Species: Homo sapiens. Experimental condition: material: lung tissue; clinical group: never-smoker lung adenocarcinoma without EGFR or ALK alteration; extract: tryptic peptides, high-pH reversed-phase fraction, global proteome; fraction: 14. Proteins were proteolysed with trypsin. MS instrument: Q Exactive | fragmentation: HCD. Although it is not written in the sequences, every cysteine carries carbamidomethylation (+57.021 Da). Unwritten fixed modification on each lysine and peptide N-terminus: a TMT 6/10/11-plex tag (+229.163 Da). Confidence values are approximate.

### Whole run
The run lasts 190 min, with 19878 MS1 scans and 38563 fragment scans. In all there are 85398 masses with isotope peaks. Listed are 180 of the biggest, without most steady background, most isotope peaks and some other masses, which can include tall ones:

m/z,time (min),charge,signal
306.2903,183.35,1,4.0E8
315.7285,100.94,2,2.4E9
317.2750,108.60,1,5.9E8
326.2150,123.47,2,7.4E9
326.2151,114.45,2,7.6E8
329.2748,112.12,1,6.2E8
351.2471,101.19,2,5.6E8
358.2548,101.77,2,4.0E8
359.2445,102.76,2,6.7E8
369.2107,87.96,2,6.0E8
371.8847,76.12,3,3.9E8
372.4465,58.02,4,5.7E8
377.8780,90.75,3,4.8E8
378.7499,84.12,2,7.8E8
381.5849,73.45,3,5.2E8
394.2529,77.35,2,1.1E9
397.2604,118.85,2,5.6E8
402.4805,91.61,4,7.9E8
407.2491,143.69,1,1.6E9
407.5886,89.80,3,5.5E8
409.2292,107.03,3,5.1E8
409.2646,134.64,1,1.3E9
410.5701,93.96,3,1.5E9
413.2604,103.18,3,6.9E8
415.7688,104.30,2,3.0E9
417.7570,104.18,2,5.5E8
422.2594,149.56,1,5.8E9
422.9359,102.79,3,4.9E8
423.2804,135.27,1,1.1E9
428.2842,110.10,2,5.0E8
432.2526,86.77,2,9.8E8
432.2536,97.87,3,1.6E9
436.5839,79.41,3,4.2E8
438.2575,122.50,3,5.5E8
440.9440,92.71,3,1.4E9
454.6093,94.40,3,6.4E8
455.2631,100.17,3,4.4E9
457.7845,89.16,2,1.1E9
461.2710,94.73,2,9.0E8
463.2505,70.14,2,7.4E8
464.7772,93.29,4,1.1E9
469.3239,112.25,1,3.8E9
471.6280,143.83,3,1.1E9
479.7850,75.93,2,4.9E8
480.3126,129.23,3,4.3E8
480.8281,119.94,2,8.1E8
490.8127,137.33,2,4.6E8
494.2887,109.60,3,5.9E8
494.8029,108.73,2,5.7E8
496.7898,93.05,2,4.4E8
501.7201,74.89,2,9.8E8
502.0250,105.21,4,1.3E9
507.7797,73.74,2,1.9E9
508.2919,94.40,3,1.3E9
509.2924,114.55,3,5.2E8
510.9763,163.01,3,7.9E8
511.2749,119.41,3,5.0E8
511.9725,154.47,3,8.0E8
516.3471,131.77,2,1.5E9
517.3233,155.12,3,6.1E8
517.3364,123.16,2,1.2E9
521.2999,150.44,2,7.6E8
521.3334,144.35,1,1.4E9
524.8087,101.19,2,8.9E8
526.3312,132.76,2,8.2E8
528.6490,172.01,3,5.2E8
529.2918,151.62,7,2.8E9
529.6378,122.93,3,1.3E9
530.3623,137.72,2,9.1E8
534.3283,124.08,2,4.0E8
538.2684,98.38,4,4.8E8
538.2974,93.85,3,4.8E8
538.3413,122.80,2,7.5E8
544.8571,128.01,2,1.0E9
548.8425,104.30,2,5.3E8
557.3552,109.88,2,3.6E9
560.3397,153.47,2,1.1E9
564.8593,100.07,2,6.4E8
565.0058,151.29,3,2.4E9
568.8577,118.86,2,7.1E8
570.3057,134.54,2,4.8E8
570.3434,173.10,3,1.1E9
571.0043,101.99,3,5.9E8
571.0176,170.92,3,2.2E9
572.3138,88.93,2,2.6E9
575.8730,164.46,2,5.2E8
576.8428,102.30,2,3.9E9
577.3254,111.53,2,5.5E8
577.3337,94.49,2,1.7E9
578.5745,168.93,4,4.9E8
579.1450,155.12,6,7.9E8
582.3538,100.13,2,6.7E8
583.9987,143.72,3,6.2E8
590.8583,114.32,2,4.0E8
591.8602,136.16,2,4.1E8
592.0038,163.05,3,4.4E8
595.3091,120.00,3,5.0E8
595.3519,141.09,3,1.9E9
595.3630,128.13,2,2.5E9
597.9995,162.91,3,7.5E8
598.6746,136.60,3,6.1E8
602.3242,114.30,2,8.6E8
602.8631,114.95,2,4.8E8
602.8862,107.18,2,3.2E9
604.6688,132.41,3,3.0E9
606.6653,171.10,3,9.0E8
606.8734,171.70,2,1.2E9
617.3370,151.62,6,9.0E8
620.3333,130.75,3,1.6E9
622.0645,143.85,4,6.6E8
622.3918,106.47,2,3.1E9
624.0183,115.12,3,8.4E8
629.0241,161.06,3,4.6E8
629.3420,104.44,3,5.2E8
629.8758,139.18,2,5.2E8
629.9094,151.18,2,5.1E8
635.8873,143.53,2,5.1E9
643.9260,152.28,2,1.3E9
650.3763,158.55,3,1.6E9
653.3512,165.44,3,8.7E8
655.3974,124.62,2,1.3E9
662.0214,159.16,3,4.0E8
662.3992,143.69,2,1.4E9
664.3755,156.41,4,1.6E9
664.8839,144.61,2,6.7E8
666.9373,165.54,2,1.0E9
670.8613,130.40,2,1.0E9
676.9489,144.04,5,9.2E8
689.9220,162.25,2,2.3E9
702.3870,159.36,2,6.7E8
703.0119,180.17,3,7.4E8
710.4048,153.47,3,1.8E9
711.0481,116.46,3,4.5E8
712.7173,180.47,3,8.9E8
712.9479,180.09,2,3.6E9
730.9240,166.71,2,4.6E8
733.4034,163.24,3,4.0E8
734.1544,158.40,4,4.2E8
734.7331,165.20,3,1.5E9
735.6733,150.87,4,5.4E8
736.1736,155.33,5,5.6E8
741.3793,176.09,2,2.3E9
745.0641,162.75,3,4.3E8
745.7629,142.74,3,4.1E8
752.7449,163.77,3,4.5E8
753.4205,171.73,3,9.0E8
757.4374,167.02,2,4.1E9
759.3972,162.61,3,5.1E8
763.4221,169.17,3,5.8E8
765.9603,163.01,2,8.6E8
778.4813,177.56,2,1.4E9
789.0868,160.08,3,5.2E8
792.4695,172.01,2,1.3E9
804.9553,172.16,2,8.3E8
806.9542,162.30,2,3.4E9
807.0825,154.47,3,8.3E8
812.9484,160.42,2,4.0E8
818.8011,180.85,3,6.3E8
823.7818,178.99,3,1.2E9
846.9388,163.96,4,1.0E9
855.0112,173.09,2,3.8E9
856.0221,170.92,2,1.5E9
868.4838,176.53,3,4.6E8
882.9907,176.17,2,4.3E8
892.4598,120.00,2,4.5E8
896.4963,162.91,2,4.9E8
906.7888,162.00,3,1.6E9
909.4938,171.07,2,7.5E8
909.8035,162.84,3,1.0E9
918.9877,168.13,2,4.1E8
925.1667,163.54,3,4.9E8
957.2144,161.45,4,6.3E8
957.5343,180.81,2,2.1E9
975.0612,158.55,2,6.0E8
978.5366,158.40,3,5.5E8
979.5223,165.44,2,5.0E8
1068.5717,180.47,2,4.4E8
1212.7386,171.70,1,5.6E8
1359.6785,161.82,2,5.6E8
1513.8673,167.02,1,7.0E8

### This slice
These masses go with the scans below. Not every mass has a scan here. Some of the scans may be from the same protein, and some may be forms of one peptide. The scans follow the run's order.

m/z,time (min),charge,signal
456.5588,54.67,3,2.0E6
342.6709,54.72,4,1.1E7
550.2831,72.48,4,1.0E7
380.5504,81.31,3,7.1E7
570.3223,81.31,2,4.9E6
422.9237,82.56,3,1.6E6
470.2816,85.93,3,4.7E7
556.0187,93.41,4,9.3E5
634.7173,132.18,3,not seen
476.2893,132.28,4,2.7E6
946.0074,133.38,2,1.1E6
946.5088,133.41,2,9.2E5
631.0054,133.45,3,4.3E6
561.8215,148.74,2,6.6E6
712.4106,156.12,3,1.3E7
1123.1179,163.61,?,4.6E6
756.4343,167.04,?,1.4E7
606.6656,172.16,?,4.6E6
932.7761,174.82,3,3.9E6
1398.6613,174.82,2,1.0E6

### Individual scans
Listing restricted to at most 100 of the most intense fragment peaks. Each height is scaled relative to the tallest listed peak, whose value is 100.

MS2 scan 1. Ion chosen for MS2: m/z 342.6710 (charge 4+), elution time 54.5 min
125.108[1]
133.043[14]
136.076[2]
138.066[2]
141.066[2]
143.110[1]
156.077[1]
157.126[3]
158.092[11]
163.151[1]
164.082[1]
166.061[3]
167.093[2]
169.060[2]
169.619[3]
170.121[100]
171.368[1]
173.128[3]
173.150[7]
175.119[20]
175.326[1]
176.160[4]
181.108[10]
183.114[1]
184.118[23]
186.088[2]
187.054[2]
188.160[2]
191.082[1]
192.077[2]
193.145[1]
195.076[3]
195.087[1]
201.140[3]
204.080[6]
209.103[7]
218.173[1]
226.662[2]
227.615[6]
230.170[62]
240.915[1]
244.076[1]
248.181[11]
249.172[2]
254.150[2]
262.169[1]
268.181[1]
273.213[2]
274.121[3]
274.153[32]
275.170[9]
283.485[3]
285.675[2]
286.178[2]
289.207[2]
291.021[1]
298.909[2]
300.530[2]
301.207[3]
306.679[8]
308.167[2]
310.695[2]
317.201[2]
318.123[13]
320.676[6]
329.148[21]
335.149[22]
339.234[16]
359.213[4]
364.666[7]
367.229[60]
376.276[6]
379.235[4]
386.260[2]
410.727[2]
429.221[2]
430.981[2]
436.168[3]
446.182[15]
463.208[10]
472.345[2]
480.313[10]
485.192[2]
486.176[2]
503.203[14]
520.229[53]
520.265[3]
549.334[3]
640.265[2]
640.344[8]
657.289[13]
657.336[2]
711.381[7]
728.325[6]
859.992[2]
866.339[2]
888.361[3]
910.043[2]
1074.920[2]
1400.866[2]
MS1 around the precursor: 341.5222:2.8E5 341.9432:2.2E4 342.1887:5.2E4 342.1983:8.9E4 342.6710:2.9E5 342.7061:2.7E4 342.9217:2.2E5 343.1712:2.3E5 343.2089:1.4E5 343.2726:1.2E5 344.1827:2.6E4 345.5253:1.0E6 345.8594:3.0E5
Putative peptide: HLCAHGQCR
Est. probability: 0.99
Source protein: Latent-transforming growth factor beta-binding protein 1 (LTBP1, Q14766)
Peak identities: {"175.12": "y1", "335.15": "y2", "463.21": "y3", "520.23": "y4", "657.29": "y5", "329.15": "y5^2", "728.33": "y6", "364.67": "y6^2", "888.36": "y7", "367.23": "b1", "184.12": "b1^2", "480.31": "b2", "640.34": "b3", "320.68": "b3^2", "711.38": "b4", "283.49": "b5^3", "158.09": "y1-NH3", "318.12": "y2-NH3", "446.18": "y3-NH3", "503.20": "y4-NH3", "640.27": "y5-NH3", "436.17": "y7-NH3^2", "339.23": "a1", "167.09": "int. HG-CO", "181.11": "int. AH-CO", "186.09": "int. GQ", "195.09": "int. HG", "209.10": "int. AH", "274.12": "int. LC", "133.04": "immonium C(cam)", "230.17": "cleaved tag"}

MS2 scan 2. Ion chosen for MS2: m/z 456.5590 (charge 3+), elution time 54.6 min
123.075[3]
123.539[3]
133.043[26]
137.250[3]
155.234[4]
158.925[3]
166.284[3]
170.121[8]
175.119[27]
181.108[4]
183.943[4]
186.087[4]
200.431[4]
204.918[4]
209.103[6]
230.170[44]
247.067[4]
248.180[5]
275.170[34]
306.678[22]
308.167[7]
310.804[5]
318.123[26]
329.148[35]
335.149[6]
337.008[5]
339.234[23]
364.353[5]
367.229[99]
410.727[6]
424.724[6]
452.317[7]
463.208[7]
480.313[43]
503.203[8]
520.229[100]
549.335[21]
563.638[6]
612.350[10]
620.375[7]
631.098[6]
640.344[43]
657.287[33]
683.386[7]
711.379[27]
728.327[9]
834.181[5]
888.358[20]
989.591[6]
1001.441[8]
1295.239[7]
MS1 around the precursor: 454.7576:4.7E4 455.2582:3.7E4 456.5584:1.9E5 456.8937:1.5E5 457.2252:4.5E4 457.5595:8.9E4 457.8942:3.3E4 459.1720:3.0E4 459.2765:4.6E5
The same neutral mass as scan 1, at another charge and at about the same time. Recurring here: that scan's y1, y2, y3, y4, y5, y5^2, y6 and y7.
Putative peptide: HLCAHGQCR
Est. probability: 0.99
Source protein: Latent-transforming growth factor beta-binding protein 1 (LTBP1, Q14766)
Peak identities: {"175.12": "y1", "335.15": "y2", "463.21": "y3", "520.23": "y4", "657.29": "y5", "329.15": "y5^2", "728.33": "y6", "888.36": "y7", "1001.44": "y8", "367.23": "b1", "480.31": "b2", "640.34": "b3", "711.38": "b4", "424.72": "b5^2", "318.12": "y2-NH3", "503.20": "y4-NH3", "339.23": "a1", "452.32": "a2", "612.35": "a3", "683.39": "a4", "181.11": "int. AH-CO", "186.09": "int. GQ", "209.10": "int. AH", "133.04": "immonium C(cam)", "230.17": "cleaved tag"}

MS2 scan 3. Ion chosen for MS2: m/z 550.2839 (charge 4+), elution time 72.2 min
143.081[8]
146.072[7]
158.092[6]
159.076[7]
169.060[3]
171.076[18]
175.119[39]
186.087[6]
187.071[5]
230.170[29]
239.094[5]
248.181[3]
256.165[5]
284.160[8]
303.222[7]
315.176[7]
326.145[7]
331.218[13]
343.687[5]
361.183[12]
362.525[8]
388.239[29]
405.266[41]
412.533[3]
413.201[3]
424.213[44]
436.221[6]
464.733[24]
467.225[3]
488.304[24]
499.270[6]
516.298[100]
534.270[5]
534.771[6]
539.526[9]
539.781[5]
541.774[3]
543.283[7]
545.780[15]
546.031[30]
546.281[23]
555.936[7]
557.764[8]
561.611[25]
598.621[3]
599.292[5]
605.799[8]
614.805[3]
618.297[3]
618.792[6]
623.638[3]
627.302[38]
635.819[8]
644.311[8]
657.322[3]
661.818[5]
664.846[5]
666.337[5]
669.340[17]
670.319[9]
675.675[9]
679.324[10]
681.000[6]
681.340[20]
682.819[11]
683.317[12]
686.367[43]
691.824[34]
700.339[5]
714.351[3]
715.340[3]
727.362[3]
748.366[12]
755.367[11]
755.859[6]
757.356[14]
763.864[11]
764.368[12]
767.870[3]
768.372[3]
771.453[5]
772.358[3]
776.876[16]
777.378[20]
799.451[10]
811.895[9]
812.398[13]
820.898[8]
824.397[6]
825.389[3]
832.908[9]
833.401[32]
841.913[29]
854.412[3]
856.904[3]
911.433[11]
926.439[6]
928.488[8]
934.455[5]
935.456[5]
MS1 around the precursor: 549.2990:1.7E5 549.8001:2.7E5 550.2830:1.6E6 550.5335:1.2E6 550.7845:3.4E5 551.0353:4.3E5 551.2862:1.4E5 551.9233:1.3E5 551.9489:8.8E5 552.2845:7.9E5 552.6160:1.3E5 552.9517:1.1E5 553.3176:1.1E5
Putative peptide: TGQP[Oxidation]GLEGERGPP[Oxidation]GSRGER
Est. probability: 0.75
Source protein: Collagen alpha-3(V) chain (COL5A3, P25940), if the peptide is right
Peak identities: {"175.12": "y1", "361.18": "y3", "436.22": "y8^2", "464.73": "y9^2", "635.82": "y12^2", "424.21": "y12^3", "700.34": "y13^2", "467.23": "y13^3", "841.91": "y16^2", "561.61": "y16^3", "934.46": "y18^2", "331.22": "b1", "388.24": "b2", "516.30": "b3", "686.37": "b5", "799.45": "b6", "928.49": "b7", "158.09": "y1-NH3", "644.31": "y6-NH3", "757.36": "y7-NH3", "854.41": "y8-NH3", "911.43": "y9-NH3", "534.27": "y10-NH3^2", "627.30": "y12-NH3^2", "691.82": "y13-NH3^2", "748.37": "y14-NH3^2", "776.88": "y15-NH3^2", "833.40": "y16-NH3^2", "499.27": "b3-NH3", "669.34": "b5-NH3", "832.91": "b15-NH3^2", "303.22": "a1", "488.30": "a3", "771.45": "a6", "545.78": "prec-H2O^4", "546.03": "prec-NH3^4", "143.08": "int. P[Oxidation]G-CO", "159.08": "int. EG-CO", "169.06": "int. EG-H2O", "171.08": "int. P[Oxidation]G", "186.09": "int. GQ", "187.07": "int. EG", "284.16": "int. P[Oxidation]GL", "413.20": "int. P[Oxidation]GLE", "230.17": "cleaved tag", "534.77": "y10-NH3^2 isotope", "546.28": "prec-NH3^4 isotope", "777.38": "y15-NH3^2 isotope"}

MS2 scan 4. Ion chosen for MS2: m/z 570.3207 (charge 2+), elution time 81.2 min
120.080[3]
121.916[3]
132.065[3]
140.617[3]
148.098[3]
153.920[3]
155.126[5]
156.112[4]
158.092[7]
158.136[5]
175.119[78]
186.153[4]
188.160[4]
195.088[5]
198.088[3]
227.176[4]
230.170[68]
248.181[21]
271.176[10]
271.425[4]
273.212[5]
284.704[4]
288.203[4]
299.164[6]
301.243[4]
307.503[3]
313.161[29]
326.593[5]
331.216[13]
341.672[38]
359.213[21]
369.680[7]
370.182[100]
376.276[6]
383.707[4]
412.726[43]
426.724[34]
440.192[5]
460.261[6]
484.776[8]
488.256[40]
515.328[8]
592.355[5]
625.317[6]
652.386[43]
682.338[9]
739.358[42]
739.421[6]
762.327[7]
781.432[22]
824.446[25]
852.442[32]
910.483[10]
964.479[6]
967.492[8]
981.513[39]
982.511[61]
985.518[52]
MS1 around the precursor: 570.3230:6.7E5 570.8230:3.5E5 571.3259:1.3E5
Putative peptide: EEHGGLIR
Est. probability: 0.99
Source protein: Splicing factor U2AF 65 kDa subunit (U2AF2, P26368)
Peak identities: {"175.12": "y1", "288.20": "y2", "515.33": "y5", "652.39": "y6", "781.43": "y7", "359.21": "b1", "488.26": "b2", "625.32": "b3", "682.34": "b4", "341.67": "b4^2", "739.36": "b5", "370.18": "b5^2", "852.44": "b6", "426.72": "b6^2", "158.09": "y1-NH3", "271.18": "y2-NH3", "331.22": "a1", "460.26": "a2", "824.45": "a6", "195.09": "int. HG", "227.18": "int. LI", "230.17": "cleaved tag"}

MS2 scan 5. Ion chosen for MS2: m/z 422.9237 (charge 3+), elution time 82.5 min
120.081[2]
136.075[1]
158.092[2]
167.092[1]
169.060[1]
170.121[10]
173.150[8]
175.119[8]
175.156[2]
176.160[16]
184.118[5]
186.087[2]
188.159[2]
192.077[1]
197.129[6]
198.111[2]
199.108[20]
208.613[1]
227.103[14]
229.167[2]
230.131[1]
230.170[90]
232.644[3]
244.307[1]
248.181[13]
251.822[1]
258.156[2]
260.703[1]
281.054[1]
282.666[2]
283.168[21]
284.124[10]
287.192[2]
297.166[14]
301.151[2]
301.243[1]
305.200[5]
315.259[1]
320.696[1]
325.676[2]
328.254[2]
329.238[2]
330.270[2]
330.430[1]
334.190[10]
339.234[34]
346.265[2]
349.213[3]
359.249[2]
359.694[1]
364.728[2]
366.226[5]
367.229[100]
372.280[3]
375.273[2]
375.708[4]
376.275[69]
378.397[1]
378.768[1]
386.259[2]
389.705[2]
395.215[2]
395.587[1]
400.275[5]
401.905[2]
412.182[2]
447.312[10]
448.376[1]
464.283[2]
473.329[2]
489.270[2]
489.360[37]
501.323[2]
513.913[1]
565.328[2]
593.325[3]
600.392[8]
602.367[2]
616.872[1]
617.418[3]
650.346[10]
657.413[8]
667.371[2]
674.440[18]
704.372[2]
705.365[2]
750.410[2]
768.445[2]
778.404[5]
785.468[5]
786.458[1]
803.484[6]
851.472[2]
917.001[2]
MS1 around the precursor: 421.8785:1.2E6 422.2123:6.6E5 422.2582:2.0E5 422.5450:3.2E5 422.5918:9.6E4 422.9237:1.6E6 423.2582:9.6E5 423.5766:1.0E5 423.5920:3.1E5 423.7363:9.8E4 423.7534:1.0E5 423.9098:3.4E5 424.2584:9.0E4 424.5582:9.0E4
Putative peptide: HPEGQLK
Est. probability: 0.95
Source protein: Nucleobindin-1 (NUCB1, Q02818) (or a close relative)
Peak identities: {"376.28": "y1", "489.36": "y2", "617.42": "y3", "674.44": "y4", "803.48": "y5", "367.23": "b1", "184.12": "b1^2", "464.28": "b2", "232.64": "b2^2", "593.33": "b3", "297.17": "b3^2", "650.35": "b4", "325.68": "b4^2", "778.40": "b5", "389.71": "b5^2", "359.25": "y1-NH3", "600.39": "y3-NH3", "657.41": "y4-NH3", "785.47": "y5-H2O", "786.46": "y5-NH3", "339.23": "a1", "565.33": "a3", "750.41": "a5", "158.09": "int. GQ-CO", "186.09": "int. GQ", "199.11": "int. PE-CO", "227.10": "int. PE", "284.12": "int. PEG", "412.18": "int. PEGQ", "230.17": "cleaved tag"}

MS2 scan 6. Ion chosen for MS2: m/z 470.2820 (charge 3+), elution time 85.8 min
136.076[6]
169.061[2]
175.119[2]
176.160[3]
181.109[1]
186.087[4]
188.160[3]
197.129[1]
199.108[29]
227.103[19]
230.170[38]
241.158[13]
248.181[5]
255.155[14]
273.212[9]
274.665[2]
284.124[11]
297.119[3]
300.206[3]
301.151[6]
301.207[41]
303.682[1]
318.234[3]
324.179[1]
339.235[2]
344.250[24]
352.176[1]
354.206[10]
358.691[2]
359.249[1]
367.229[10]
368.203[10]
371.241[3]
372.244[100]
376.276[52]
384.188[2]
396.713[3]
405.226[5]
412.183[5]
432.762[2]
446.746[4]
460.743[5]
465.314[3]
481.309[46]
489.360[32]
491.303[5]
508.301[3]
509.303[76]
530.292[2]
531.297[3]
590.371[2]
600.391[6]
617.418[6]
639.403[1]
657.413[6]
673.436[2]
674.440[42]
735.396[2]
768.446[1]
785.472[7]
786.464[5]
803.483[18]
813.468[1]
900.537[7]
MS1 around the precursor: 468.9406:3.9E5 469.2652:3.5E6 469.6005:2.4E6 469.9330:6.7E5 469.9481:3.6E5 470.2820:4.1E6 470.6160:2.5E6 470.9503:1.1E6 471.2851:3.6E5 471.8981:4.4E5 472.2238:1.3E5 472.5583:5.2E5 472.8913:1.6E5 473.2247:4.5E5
Compared with scan 5, the neutral mass is about 142.07 Da heavier. Recurring here: that scan's y1, y2, y3, y4 and y5. Moved by the same mass, divided by the ion's charge: scan 5's b1 to 509.30 (b3 here), b1^2 to 255.16 (b3^2 here), b2^2 to 303.68 (b4^2 here), b3 to 735.40 (b5 here), b3^2 to 368.20 (b5^2 here).
Putative peptide: AAHPEGQLK
Est. probability: 0.99
Source protein: Nucleobindin-1 (NUCB1, Q02818)
Peak identities: {"376.28": "y1", "489.36": "y2", "617.42": "y3", "674.44": "y4", "803.48": "y5", "900.54": "y6", "301.21": "b1", "372.24": "b2", "509.30": "b3", "255.16": "b3^2", "303.68": "b4^2", "735.40": "b5", "368.20": "b5^2", "396.71": "b6^2", "460.74": "b7^2", "359.25": "y1-NH3", "600.39": "y3-NH3", "657.41": "y4-NH3", "785.47": "y5-H2O", "786.46": "y5-NH3", "273.21": "a1", "344.25": "a2", "481.31": "a3", "186.09": "int. GQ", "199.11": "int. PE-CO", "227.10": "int. PE", "284.12": "int. PEG", "412.18": "int. PEGQ", "230.17": "cleaved tag"}

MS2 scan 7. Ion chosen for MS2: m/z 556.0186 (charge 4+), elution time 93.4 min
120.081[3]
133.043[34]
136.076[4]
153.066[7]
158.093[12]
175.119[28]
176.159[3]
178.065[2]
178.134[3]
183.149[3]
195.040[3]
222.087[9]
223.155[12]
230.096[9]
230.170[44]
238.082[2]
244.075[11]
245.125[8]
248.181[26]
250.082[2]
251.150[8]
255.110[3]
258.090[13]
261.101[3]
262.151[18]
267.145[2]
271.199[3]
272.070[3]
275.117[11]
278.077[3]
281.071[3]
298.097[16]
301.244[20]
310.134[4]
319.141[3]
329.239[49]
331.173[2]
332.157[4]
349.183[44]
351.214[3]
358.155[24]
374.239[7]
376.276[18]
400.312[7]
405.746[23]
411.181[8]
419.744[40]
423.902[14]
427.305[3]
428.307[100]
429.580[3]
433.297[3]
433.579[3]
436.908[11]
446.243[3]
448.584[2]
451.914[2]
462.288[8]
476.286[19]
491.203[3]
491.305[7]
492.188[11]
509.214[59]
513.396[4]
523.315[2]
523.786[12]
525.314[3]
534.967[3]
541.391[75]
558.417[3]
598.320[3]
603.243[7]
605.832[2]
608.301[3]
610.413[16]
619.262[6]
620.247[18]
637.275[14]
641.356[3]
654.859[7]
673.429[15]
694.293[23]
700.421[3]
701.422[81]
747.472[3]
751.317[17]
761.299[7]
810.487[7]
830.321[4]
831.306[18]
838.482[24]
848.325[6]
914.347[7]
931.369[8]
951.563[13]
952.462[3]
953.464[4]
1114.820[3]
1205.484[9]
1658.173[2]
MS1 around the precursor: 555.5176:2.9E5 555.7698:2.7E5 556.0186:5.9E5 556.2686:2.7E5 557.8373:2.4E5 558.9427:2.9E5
Putative peptide: VVICHLPCM[Oxidation]NGGQCSSR selected as M+1
Est. probability: 0.80
Lower-ranked matches: VVICHLP[Oxidation]CMNGGQCSSR selected as M+1 (0.05)
Source protein: Latent-transforming growth factor beta-binding protein 1 (LTBP1, Q14766)
Peak identities for the first candidate: {"175.12": "y1", "262.15": "y2", "349.18": "y3", "509.21": "y4", "255.11": "y4^2", "637.28": "y5", "319.14": "y5^2", "694.29": "y6", "751.32": "y7", "329.24": "b1", "428.31": "b2", "541.39": "b3", "701.42": "b4", "838.48": "b5", "419.74": "b5^2", "951.56": "b6", "476.29": "b6^2", "158.09": "y1-NH3", "245.13": "y2-NH3", "331.17": "y3-H2O", "332.16": "y3-NH3", "491.20": "y4-H2O", "492.19": "y4-NH3", "619.26": "y5-H2O", "620.25": "y5-NH3", "310.13": "y5-H2O^2", "848.33": "y8-NH3", "1205.48": "y11-CH4SO", "301.24": "a1", "400.31": "a2", "513.40": "a3", "673.43": "a4", "810.49": "a5", "223.16": "int. HL-CO", "230.10": "int. PC-CO", "251.15": "int. HL", "258.09": "int. PC", "298.10": "int. CH", "411.18": "int. ICH", "133.04": "immonium C(cam)", "230.17": "cleaved tag"}

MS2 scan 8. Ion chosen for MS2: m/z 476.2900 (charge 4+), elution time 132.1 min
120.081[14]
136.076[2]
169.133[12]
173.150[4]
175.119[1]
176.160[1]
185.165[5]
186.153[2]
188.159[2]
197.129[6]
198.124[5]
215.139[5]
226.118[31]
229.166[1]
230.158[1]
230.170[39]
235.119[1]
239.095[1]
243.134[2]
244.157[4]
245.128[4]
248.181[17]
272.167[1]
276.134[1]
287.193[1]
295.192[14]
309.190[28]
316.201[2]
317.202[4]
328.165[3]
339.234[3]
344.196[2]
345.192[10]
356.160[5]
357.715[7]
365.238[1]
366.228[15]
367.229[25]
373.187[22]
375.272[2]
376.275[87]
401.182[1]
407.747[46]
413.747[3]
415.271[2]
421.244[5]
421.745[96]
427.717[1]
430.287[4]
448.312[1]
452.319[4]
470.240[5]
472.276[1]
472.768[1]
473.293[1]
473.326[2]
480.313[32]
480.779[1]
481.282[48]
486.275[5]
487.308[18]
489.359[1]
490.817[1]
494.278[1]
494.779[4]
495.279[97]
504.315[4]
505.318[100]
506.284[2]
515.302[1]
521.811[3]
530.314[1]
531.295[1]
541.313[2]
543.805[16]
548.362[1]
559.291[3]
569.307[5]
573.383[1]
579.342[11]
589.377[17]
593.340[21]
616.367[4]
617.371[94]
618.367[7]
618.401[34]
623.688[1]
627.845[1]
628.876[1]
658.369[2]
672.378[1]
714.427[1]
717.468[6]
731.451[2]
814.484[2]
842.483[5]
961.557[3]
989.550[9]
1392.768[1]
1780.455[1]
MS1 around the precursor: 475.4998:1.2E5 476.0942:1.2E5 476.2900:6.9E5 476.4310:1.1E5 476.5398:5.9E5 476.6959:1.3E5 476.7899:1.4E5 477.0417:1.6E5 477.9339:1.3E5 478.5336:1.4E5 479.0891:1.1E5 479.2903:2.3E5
Putative peptide: HLHPQFPVVIEK
Est. probability: 0.99
Source protein: Latent-transforming growth factor beta-binding protein 1 (LTBP1, Q14766)
Peak identities: {"376.28": "y1", "505.32": "y2", "618.40": "y3", "717.47": "y4", "367.23": "b1", "480.31": "b2", "617.37": "b3", "309.19": "b3^2", "714.43": "b4", "357.72": "b4^2", "842.48": "b5", "421.75": "b5^2", "989.55": "b6", "495.28": "b6^2", "543.81": "b7^2", "593.34": "b8^2", "487.31": "y2-H2O", "244.16": "y2-H2O^2", "486.28": "b6-H2O^2", "339.23": "a1", "452.32": "a2", "589.38": "a3", "814.48": "a5", "961.56": "a6", "169.13": "int. PV-CO", "197.13": "int. PV", "198.12": "int. PQ-CO", "215.14": "int. IE-CO", "226.12": "int. PQ", "235.12": "int. HP", "243.13": "int. IE", "245.13": "int. FP", "276.13": "int. QF", "344.20": "int. FPV", "373.19": "int. PQF", "470.24": "int. PQFP", "569.31": "int. PQFPV", "120.08": "immonium F", "230.17": "cleaved tag"}

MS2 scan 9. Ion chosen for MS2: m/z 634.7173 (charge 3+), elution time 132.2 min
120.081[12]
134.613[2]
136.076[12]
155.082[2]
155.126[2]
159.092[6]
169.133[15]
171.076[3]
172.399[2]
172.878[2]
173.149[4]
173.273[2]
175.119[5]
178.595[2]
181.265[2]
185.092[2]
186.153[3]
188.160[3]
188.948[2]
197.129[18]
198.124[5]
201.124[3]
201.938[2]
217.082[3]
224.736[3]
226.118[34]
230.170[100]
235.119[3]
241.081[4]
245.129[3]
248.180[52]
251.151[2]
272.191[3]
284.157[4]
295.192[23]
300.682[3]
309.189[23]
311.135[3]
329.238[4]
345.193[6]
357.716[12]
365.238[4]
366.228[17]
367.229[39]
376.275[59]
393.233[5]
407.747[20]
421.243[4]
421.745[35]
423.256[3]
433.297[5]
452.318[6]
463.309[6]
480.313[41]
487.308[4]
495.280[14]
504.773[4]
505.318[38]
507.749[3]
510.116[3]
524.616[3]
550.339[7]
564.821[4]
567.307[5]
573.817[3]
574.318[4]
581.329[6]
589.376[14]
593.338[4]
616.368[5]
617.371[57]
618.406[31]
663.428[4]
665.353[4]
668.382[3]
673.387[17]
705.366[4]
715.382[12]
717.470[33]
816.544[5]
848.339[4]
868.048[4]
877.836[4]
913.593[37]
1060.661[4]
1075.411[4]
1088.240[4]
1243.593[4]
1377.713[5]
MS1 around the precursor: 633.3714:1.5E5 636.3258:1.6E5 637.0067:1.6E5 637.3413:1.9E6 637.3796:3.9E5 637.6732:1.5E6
The same neutral mass as scan 8, in a different charge state and at about the same time. Recurring here: scan 8's b4^2, b5^2, b6^2, b8^2, y1, y2, y3 and y4.
Putative peptide: HLHPQFPVVIEK
Est. probability: 0.99
Source protein: Latent-transforming growth factor beta-binding protein 1 (LTBP1, Q14766)
Peak identities: {"376.28": "y1", "505.32": "y2", "618.41": "y3", "717.47": "y4", "816.54": "y5", "913.59": "y6", "1060.66": "y7", "367.23": "b1", "480.31": "b2", "617.37": "b3", "309.19": "b3^2", "357.72": "b4^2", "421.75": "b5^2", "495.28": "b6^2", "593.34": "b8^2", "487.31": "y2-H2O", "452.32": "a2", "589.38": "a3", "169.13": "int. PV-CO", "197.13": "int. PV", "198.12": "int. PQ-CO", "226.12": "int. PQ", "235.12": "int. HP", "245.13": "int. FP", "251.15": "int. LH", "120.08": "immonium F", "230.17": "cleaved tag"}

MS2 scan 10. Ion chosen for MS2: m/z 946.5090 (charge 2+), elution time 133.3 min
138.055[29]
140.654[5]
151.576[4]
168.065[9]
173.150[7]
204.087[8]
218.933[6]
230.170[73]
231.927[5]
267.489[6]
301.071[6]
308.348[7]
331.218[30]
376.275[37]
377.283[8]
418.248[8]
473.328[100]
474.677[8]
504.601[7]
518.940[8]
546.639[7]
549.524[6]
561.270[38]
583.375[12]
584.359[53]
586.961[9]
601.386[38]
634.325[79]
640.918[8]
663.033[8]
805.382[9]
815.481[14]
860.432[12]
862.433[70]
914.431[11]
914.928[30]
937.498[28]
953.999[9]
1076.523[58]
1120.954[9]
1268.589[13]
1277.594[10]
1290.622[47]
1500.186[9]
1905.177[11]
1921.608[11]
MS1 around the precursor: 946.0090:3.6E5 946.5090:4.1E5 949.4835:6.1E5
Putative peptide: TSTDLDVDVDQPK selected as M+1
Est. probability: 0.99
Source protein: Latent-transforming growth factor beta-binding protein 1 (LTBP1, Q14766)
Peak identities: {"376.28": "y1", "473.33": "y2", "601.39": "y3", "815.48": "y5", "331.22": "b1", "418.25": "b2", "634.33": "b4", "862.43": "b6", "1076.52": "b8", "1290.62": "b10", "583.38": "y3-H2O", "584.36": "y3-NH3", "937.50": "prec-NH3^2", "230.17": "cleaved tag"}

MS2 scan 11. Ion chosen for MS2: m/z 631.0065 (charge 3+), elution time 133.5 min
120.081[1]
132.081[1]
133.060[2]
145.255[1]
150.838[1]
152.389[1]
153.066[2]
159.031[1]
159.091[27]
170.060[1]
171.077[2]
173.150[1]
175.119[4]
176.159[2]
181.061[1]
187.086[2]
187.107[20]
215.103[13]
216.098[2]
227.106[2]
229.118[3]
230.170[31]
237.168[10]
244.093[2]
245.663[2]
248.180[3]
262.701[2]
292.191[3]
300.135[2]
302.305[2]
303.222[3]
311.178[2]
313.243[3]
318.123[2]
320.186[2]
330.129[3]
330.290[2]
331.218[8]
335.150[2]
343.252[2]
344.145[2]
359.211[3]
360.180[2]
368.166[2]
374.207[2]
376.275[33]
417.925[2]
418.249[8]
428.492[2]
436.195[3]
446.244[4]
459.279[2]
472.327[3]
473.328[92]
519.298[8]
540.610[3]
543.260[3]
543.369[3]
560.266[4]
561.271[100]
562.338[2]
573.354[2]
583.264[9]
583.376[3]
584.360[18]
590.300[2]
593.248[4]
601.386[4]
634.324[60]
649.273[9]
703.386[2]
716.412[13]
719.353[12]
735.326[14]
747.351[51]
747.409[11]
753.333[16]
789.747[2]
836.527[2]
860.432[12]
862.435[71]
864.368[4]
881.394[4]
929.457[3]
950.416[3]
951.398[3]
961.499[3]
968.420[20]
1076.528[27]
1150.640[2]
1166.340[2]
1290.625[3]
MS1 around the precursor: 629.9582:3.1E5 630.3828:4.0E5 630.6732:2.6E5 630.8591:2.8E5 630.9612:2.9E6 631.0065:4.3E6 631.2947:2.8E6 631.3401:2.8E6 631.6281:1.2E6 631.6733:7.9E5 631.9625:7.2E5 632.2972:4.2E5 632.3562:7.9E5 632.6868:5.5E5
Putative peptide: TSTDLDVDVDQPK
Est. probability: 0.99
Source protein: Latent-transforming growth factor beta-binding protein 1 (LTBP1, Q14766)
Peak identities: {"376.28": "y1", "473.33": "y2", "237.17": "y2^2", "601.39": "y3", "716.41": "y4", "331.22": "b1", "418.25": "b2", "519.30": "b3", "634.32": "b4", "747.41": "b5", "862.44": "b6", "961.50": "b7", "1076.53": "b8", "1290.63": "b10", "583.38": "y3-H2O", "584.36": "y3-NH3", "303.22": "a1", "187.11": "int. DV-CO", "215.10": "int. DV", "216.10": "int. DQ-CO", "229.12": "int. DL", "244.09": "int. DQ", "330.13": "int. DVD", "344.15": "int. DLD", "230.17": "cleaved tag"}

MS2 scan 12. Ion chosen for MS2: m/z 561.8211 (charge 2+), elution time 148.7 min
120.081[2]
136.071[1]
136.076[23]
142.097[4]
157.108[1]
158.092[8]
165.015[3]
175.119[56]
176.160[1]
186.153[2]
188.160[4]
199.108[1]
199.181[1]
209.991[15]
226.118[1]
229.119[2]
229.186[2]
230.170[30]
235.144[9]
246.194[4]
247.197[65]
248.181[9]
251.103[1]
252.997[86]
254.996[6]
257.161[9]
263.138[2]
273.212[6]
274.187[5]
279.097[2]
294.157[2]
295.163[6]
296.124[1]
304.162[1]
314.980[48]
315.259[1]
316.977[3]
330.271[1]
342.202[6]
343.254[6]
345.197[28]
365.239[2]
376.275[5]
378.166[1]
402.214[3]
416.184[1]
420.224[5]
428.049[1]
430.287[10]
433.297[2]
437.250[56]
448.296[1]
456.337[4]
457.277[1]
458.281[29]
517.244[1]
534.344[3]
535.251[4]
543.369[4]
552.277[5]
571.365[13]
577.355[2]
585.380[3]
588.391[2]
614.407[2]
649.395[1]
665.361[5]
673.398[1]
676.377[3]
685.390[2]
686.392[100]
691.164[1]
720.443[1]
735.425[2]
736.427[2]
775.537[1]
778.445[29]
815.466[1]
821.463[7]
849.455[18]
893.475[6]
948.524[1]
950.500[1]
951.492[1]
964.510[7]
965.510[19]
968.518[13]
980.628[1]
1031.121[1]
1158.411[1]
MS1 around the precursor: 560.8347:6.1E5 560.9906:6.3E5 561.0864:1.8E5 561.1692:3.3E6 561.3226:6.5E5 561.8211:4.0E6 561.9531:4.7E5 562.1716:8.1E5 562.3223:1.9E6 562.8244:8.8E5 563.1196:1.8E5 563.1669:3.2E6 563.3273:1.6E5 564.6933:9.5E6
Putative peptide: DLIDYVR
Est. probability: 0.99
Source protein: Nucleolar protein 16 (NOP16, Q9Y3C1)
Peak identities: {"175.12": "y1", "274.19": "y2", "437.25": "y3", "552.28": "y4", "665.36": "y5", "778.45": "y6", "345.20": "b1", "458.28": "b2", "571.37": "b3", "686.39": "b4", "849.46": "b5", "948.52": "b6", "157.11": "y1-H2O", "158.09": "y1-NH3", "257.16": "y2-NH3", "420.22": "y3-NH3", "535.25": "y4-NH3", "430.29": "a2", "543.37": "a3", "821.46": "a5", "229.12": "int. ID", "235.14": "int. YV-CO", "251.10": "int. DY-CO", "263.14": "int. YV", "279.10": "int. DY", "342.20": "int. LID", "378.17": "int. DYV", "136.08": "immonium Y", "230.17": "cleaved tag"}

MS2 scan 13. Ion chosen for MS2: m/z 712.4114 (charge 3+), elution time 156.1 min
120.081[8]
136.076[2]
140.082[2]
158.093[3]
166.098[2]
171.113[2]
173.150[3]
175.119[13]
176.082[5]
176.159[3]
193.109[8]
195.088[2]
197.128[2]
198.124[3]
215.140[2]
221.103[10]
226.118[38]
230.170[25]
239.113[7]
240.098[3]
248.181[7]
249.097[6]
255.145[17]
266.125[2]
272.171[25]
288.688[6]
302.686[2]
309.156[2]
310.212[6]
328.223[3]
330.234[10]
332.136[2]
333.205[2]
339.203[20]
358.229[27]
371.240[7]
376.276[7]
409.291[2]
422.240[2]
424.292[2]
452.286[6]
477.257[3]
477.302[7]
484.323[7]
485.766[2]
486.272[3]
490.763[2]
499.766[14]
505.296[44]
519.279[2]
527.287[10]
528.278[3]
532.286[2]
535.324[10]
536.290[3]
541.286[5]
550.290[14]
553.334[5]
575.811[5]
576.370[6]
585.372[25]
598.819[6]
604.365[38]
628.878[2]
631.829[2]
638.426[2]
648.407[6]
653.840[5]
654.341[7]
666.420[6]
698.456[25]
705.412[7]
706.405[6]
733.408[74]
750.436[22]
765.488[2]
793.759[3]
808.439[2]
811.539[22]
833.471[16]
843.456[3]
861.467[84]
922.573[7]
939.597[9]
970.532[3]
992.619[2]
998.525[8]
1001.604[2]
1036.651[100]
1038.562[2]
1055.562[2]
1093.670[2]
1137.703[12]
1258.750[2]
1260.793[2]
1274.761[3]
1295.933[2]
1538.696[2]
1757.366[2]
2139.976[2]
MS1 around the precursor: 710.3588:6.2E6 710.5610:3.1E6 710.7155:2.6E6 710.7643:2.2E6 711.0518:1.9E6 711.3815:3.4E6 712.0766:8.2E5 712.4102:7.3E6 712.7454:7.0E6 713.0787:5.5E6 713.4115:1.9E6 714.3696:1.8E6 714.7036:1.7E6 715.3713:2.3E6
Putative peptide: QFVEQHTPQLLTLVPR
Est. probability: 0.99
Source protein: Pulmonary surfactant-associated protein B (SFTPB, P07988)
Peak identities: {"175.12": "y1", "272.17": "y2", "371.24": "y3", "484.32": "y4", "585.37": "y5", "698.46": "y6", "811.54": "y7", "939.60": "y8", "1036.65": "y9", "1137.70": "y10", "1274.76": "y11", "358.23": "b1", "505.30": "b2", "604.37": "b3", "733.41": "b4", "861.47": "b5", "998.53": "b6", "499.77": "b6^2", "550.29": "b7^2", "598.82": "b8^2", "158.09": "y1-NH3", "255.15": "y2-NH3", "922.57": "y8-NH3", "628.88": "y11-H2O^2", "843.46": "b5-H2O", "490.76": "b6-H2O^2", "541.29": "b7-H2O^2", "653.84": "b9-H2O^2", "330.23": "a1", "477.30": "a2", "576.37": "a3", "705.41": "a4", "833.47": "a5", "970.53": "a6", "706.41": "prec-H2O^3", "197.13": "int. VP", "198.12": "int. PQ-CO", "215.14": "int. LT", "221.10": "int. HT-H2O", "226.12": "int. PQ", "239.11": "int. HT", "266.13": "int. QH", "310.21": "int. LVP", "328.22": "int. LLT", "339.20": "int. PQL", "452.29": "int. PQLL", "553.33": "int. PQLLT", "666.42": "int. PQLLTL", "120.08": "immonium F", "230.17": "cleaved tag", "654.34": "b9-H2O^2 isotope"}

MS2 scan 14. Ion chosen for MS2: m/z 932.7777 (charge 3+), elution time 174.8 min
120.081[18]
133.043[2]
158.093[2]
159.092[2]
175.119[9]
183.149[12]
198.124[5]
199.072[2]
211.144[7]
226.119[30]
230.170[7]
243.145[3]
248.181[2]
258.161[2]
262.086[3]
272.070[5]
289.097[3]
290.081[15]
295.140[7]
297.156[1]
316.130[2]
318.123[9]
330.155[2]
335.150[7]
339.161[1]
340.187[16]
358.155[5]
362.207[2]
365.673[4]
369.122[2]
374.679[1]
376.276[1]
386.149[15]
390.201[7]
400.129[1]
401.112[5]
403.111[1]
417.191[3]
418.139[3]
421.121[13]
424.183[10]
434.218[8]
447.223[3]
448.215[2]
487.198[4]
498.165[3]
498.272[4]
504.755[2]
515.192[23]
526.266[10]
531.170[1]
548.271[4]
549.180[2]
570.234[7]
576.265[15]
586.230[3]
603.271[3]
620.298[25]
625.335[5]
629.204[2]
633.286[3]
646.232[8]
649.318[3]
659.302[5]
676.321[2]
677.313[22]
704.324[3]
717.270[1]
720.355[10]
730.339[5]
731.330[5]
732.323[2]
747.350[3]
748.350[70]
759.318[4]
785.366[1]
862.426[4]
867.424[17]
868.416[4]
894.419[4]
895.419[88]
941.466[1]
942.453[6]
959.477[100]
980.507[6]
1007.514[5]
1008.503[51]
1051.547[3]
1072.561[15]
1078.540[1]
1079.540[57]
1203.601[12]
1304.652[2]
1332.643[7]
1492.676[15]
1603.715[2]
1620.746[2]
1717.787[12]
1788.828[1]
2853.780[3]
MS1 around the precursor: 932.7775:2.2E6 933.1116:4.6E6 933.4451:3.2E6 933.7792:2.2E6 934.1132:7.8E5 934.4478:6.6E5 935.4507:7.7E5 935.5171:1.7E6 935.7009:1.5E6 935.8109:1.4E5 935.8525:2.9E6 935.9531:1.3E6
Putative peptide: CGETAFIAPQCEMIPIEWVCR
Est. probability: 0.99
Source protein: Bifunctional phosphoribosylaminoimidazole carboxylase/phosphoribosylaminoimidazole succinocarboxamide synthetase (PAICS, P22234)
Peak identities: {"175.12": "y1", "335.15": "y2", "434.22": "y3", "620.30": "y4", "862.43": "y6", "959.48": "y7", "1072.56": "y8", "1203.60": "y9", "1332.64": "y10", "1492.68": "y11", "1620.75": "y12", "1717.79": "y13", "1788.83": "y14", "390.20": "b1", "447.22": "b2", "576.27": "b3", "677.31": "b4", "748.35": "b5", "895.42": "b6", "1008.50": "b7", "1079.54": "b8", "1304.65": "b10", "158.09": "y1-NH3", "318.12": "y2-NH3", "417.19": "y3-NH3", "603.27": "y4-NH3", "731.33": "y5-H2O", "941.47": "y7-H2O", "942.45": "y7-NH3", "1603.72": "y12-NH3", "659.30": "b4-H2O", "730.34": "b5-H2O", "362.21": "a1", "548.27": "a3", "649.32": "a4", "720.36": "a5", "867.42": "a6", "980.51": "a7", "1051.55": "a8", "183.15": "int. IP-CO", "198.12": "int. PQ-CO", "211.14": "int. IP", "226.12": "int. PQ", "262.09": "int. CE-CO", "272.07": "int. CE-H2O", "289.10": "int. QC", "290.08": "int. CE", "297.16": "int. APQ", "316.13": "int. EW", "340.19": "int. PIE", "386.15": "int. PQC", "400.13": "int. QCE-H2O", "403.11": "int. CEM-H2O", "418.14": "int. QCE", "421.12": "int. CEM", "515.19": "int. PQCE", "526.27": "int. PIEW", "549.18": "int. QCEM", "625.34": "int. PIEWV", "646.23": "int. PQCEM", "759.32": "int. PQCEMI", "785.37": "int. PIEWVC", "120.08": "immonium F", "133.04": "immonium C(cam)", "159.09": "immonium W", "230.17": "cleaved tag"}

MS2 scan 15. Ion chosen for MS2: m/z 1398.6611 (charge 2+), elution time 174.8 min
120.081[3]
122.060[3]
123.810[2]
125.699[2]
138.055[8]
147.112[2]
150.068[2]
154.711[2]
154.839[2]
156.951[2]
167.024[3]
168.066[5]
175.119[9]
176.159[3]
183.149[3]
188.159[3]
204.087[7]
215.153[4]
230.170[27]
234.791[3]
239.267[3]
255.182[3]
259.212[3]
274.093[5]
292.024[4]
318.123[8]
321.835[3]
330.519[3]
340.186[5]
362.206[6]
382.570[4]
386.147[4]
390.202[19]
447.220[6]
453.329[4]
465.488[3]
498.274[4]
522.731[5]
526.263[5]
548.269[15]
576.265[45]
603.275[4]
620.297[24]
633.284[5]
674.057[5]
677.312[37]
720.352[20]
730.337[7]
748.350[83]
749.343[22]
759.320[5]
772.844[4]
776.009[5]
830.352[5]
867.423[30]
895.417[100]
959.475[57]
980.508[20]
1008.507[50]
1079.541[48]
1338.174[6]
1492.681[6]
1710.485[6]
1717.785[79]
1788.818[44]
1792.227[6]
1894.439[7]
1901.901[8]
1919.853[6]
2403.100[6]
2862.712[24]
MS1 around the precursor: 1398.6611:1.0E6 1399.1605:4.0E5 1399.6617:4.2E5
The same neutral mass as scan 14, in a different charge state and at about the same time. Recurring here: scan 14's b7, b8, y1, y4, y7, y11, y13 and y14.
Putative peptide: CGETAFIAPQCEMIPIEWVCR
Est. probability: 0.99
Source protein: Bifunctional phosphoribosylaminoimidazole carboxylase/phosphoribosylaminoimidazole succinocarboxamide synthetase (PAICS, P22234)
Peak identities: {"175.12": "y1", "620.30": "y4", "749.34": "y5", "959.48": "y7", "1492.68": "y11", "1717.79": "y13", "1788.82": "y14", "1901.90": "y15", "390.20": "b1", "447.22": "b2", "576.27": "b3", "677.31": "b4", "748.35": "b5", "895.42": "b6", "1008.51": "b7", "1079.54": "b8", "318.12": "y2-NH3", "603.28": "y4-NH3", "730.34": "b5-H2O", "362.21": "a1", "548.27": "a3", "720.35": "a5", "867.42": "a6", "980.51": "a7", "340.19": "int. PIE", "386.15": "int. PQC", "526.26": "int. PIEW", "759.32": "int. PQCEMI", "120.08": "immonium F", "230.17": "cleaved tag"}

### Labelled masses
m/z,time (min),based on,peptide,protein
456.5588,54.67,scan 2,HLCAHGQCR,LTBP1
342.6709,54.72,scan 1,HLCAHGQCR,LTBP1
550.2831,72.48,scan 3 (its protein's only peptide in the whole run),TGQP[Oxidation]GLEGERGPP[Oxidation]GSRGER (uncertain),"COL5A3, if the peptide is right (rests on one peptide)"
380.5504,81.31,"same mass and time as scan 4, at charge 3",EEHGGLIR,U2AF2
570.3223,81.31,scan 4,EEHGGLIR,U2AF2
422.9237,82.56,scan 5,HPEGQLK,NUCB1 (or a close relative)
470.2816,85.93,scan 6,AAHPEGQLK,NUCB1
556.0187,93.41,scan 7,VVICHLPCM[Oxidation]NGGQCSSR selected as M+1 (site uncertain),LTBP1
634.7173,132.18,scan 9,HLHPQFPVVIEK,LTBP1
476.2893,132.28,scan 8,HLHPQFPVVIEK,LTBP1
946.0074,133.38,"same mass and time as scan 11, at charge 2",TSTDLDVDVDQPK,LTBP1
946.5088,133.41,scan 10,TSTDLDVDVDQPK selected as M+1,LTBP1
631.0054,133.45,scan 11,TSTDLDVDVDQPK,LTBP1
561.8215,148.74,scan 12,DLIDYVR,NOP16
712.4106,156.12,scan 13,QFVEQHTPQLLTLVPR,SFTPB
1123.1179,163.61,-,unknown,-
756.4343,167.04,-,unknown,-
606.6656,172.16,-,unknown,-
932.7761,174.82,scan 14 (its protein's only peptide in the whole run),CGETAFIAPQCEMIPIEWVCR,PAICS (rests on one peptide)
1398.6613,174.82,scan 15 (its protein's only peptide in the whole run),CGETAFIAPQCEMIPIEWVCR,PAICS (rests on one peptide)

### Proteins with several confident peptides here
- Scans 1, 2, 7, 8, 9, 10 and 11: 4 peptides of Latent-transforming growth factor beta-binding protein 1 (LTBP1, Q14766). These scans cover residues 400-416, 833-844, 1128-1136 and 1331-1343 of its 1721 residues.
- Scans 5 and 6: 2 peptides of Nucleobindin-1 (NUCB1, Q02818). These scans cover residues 413-421 of its 461 residues. 1 of the peptides could also come from a close relative.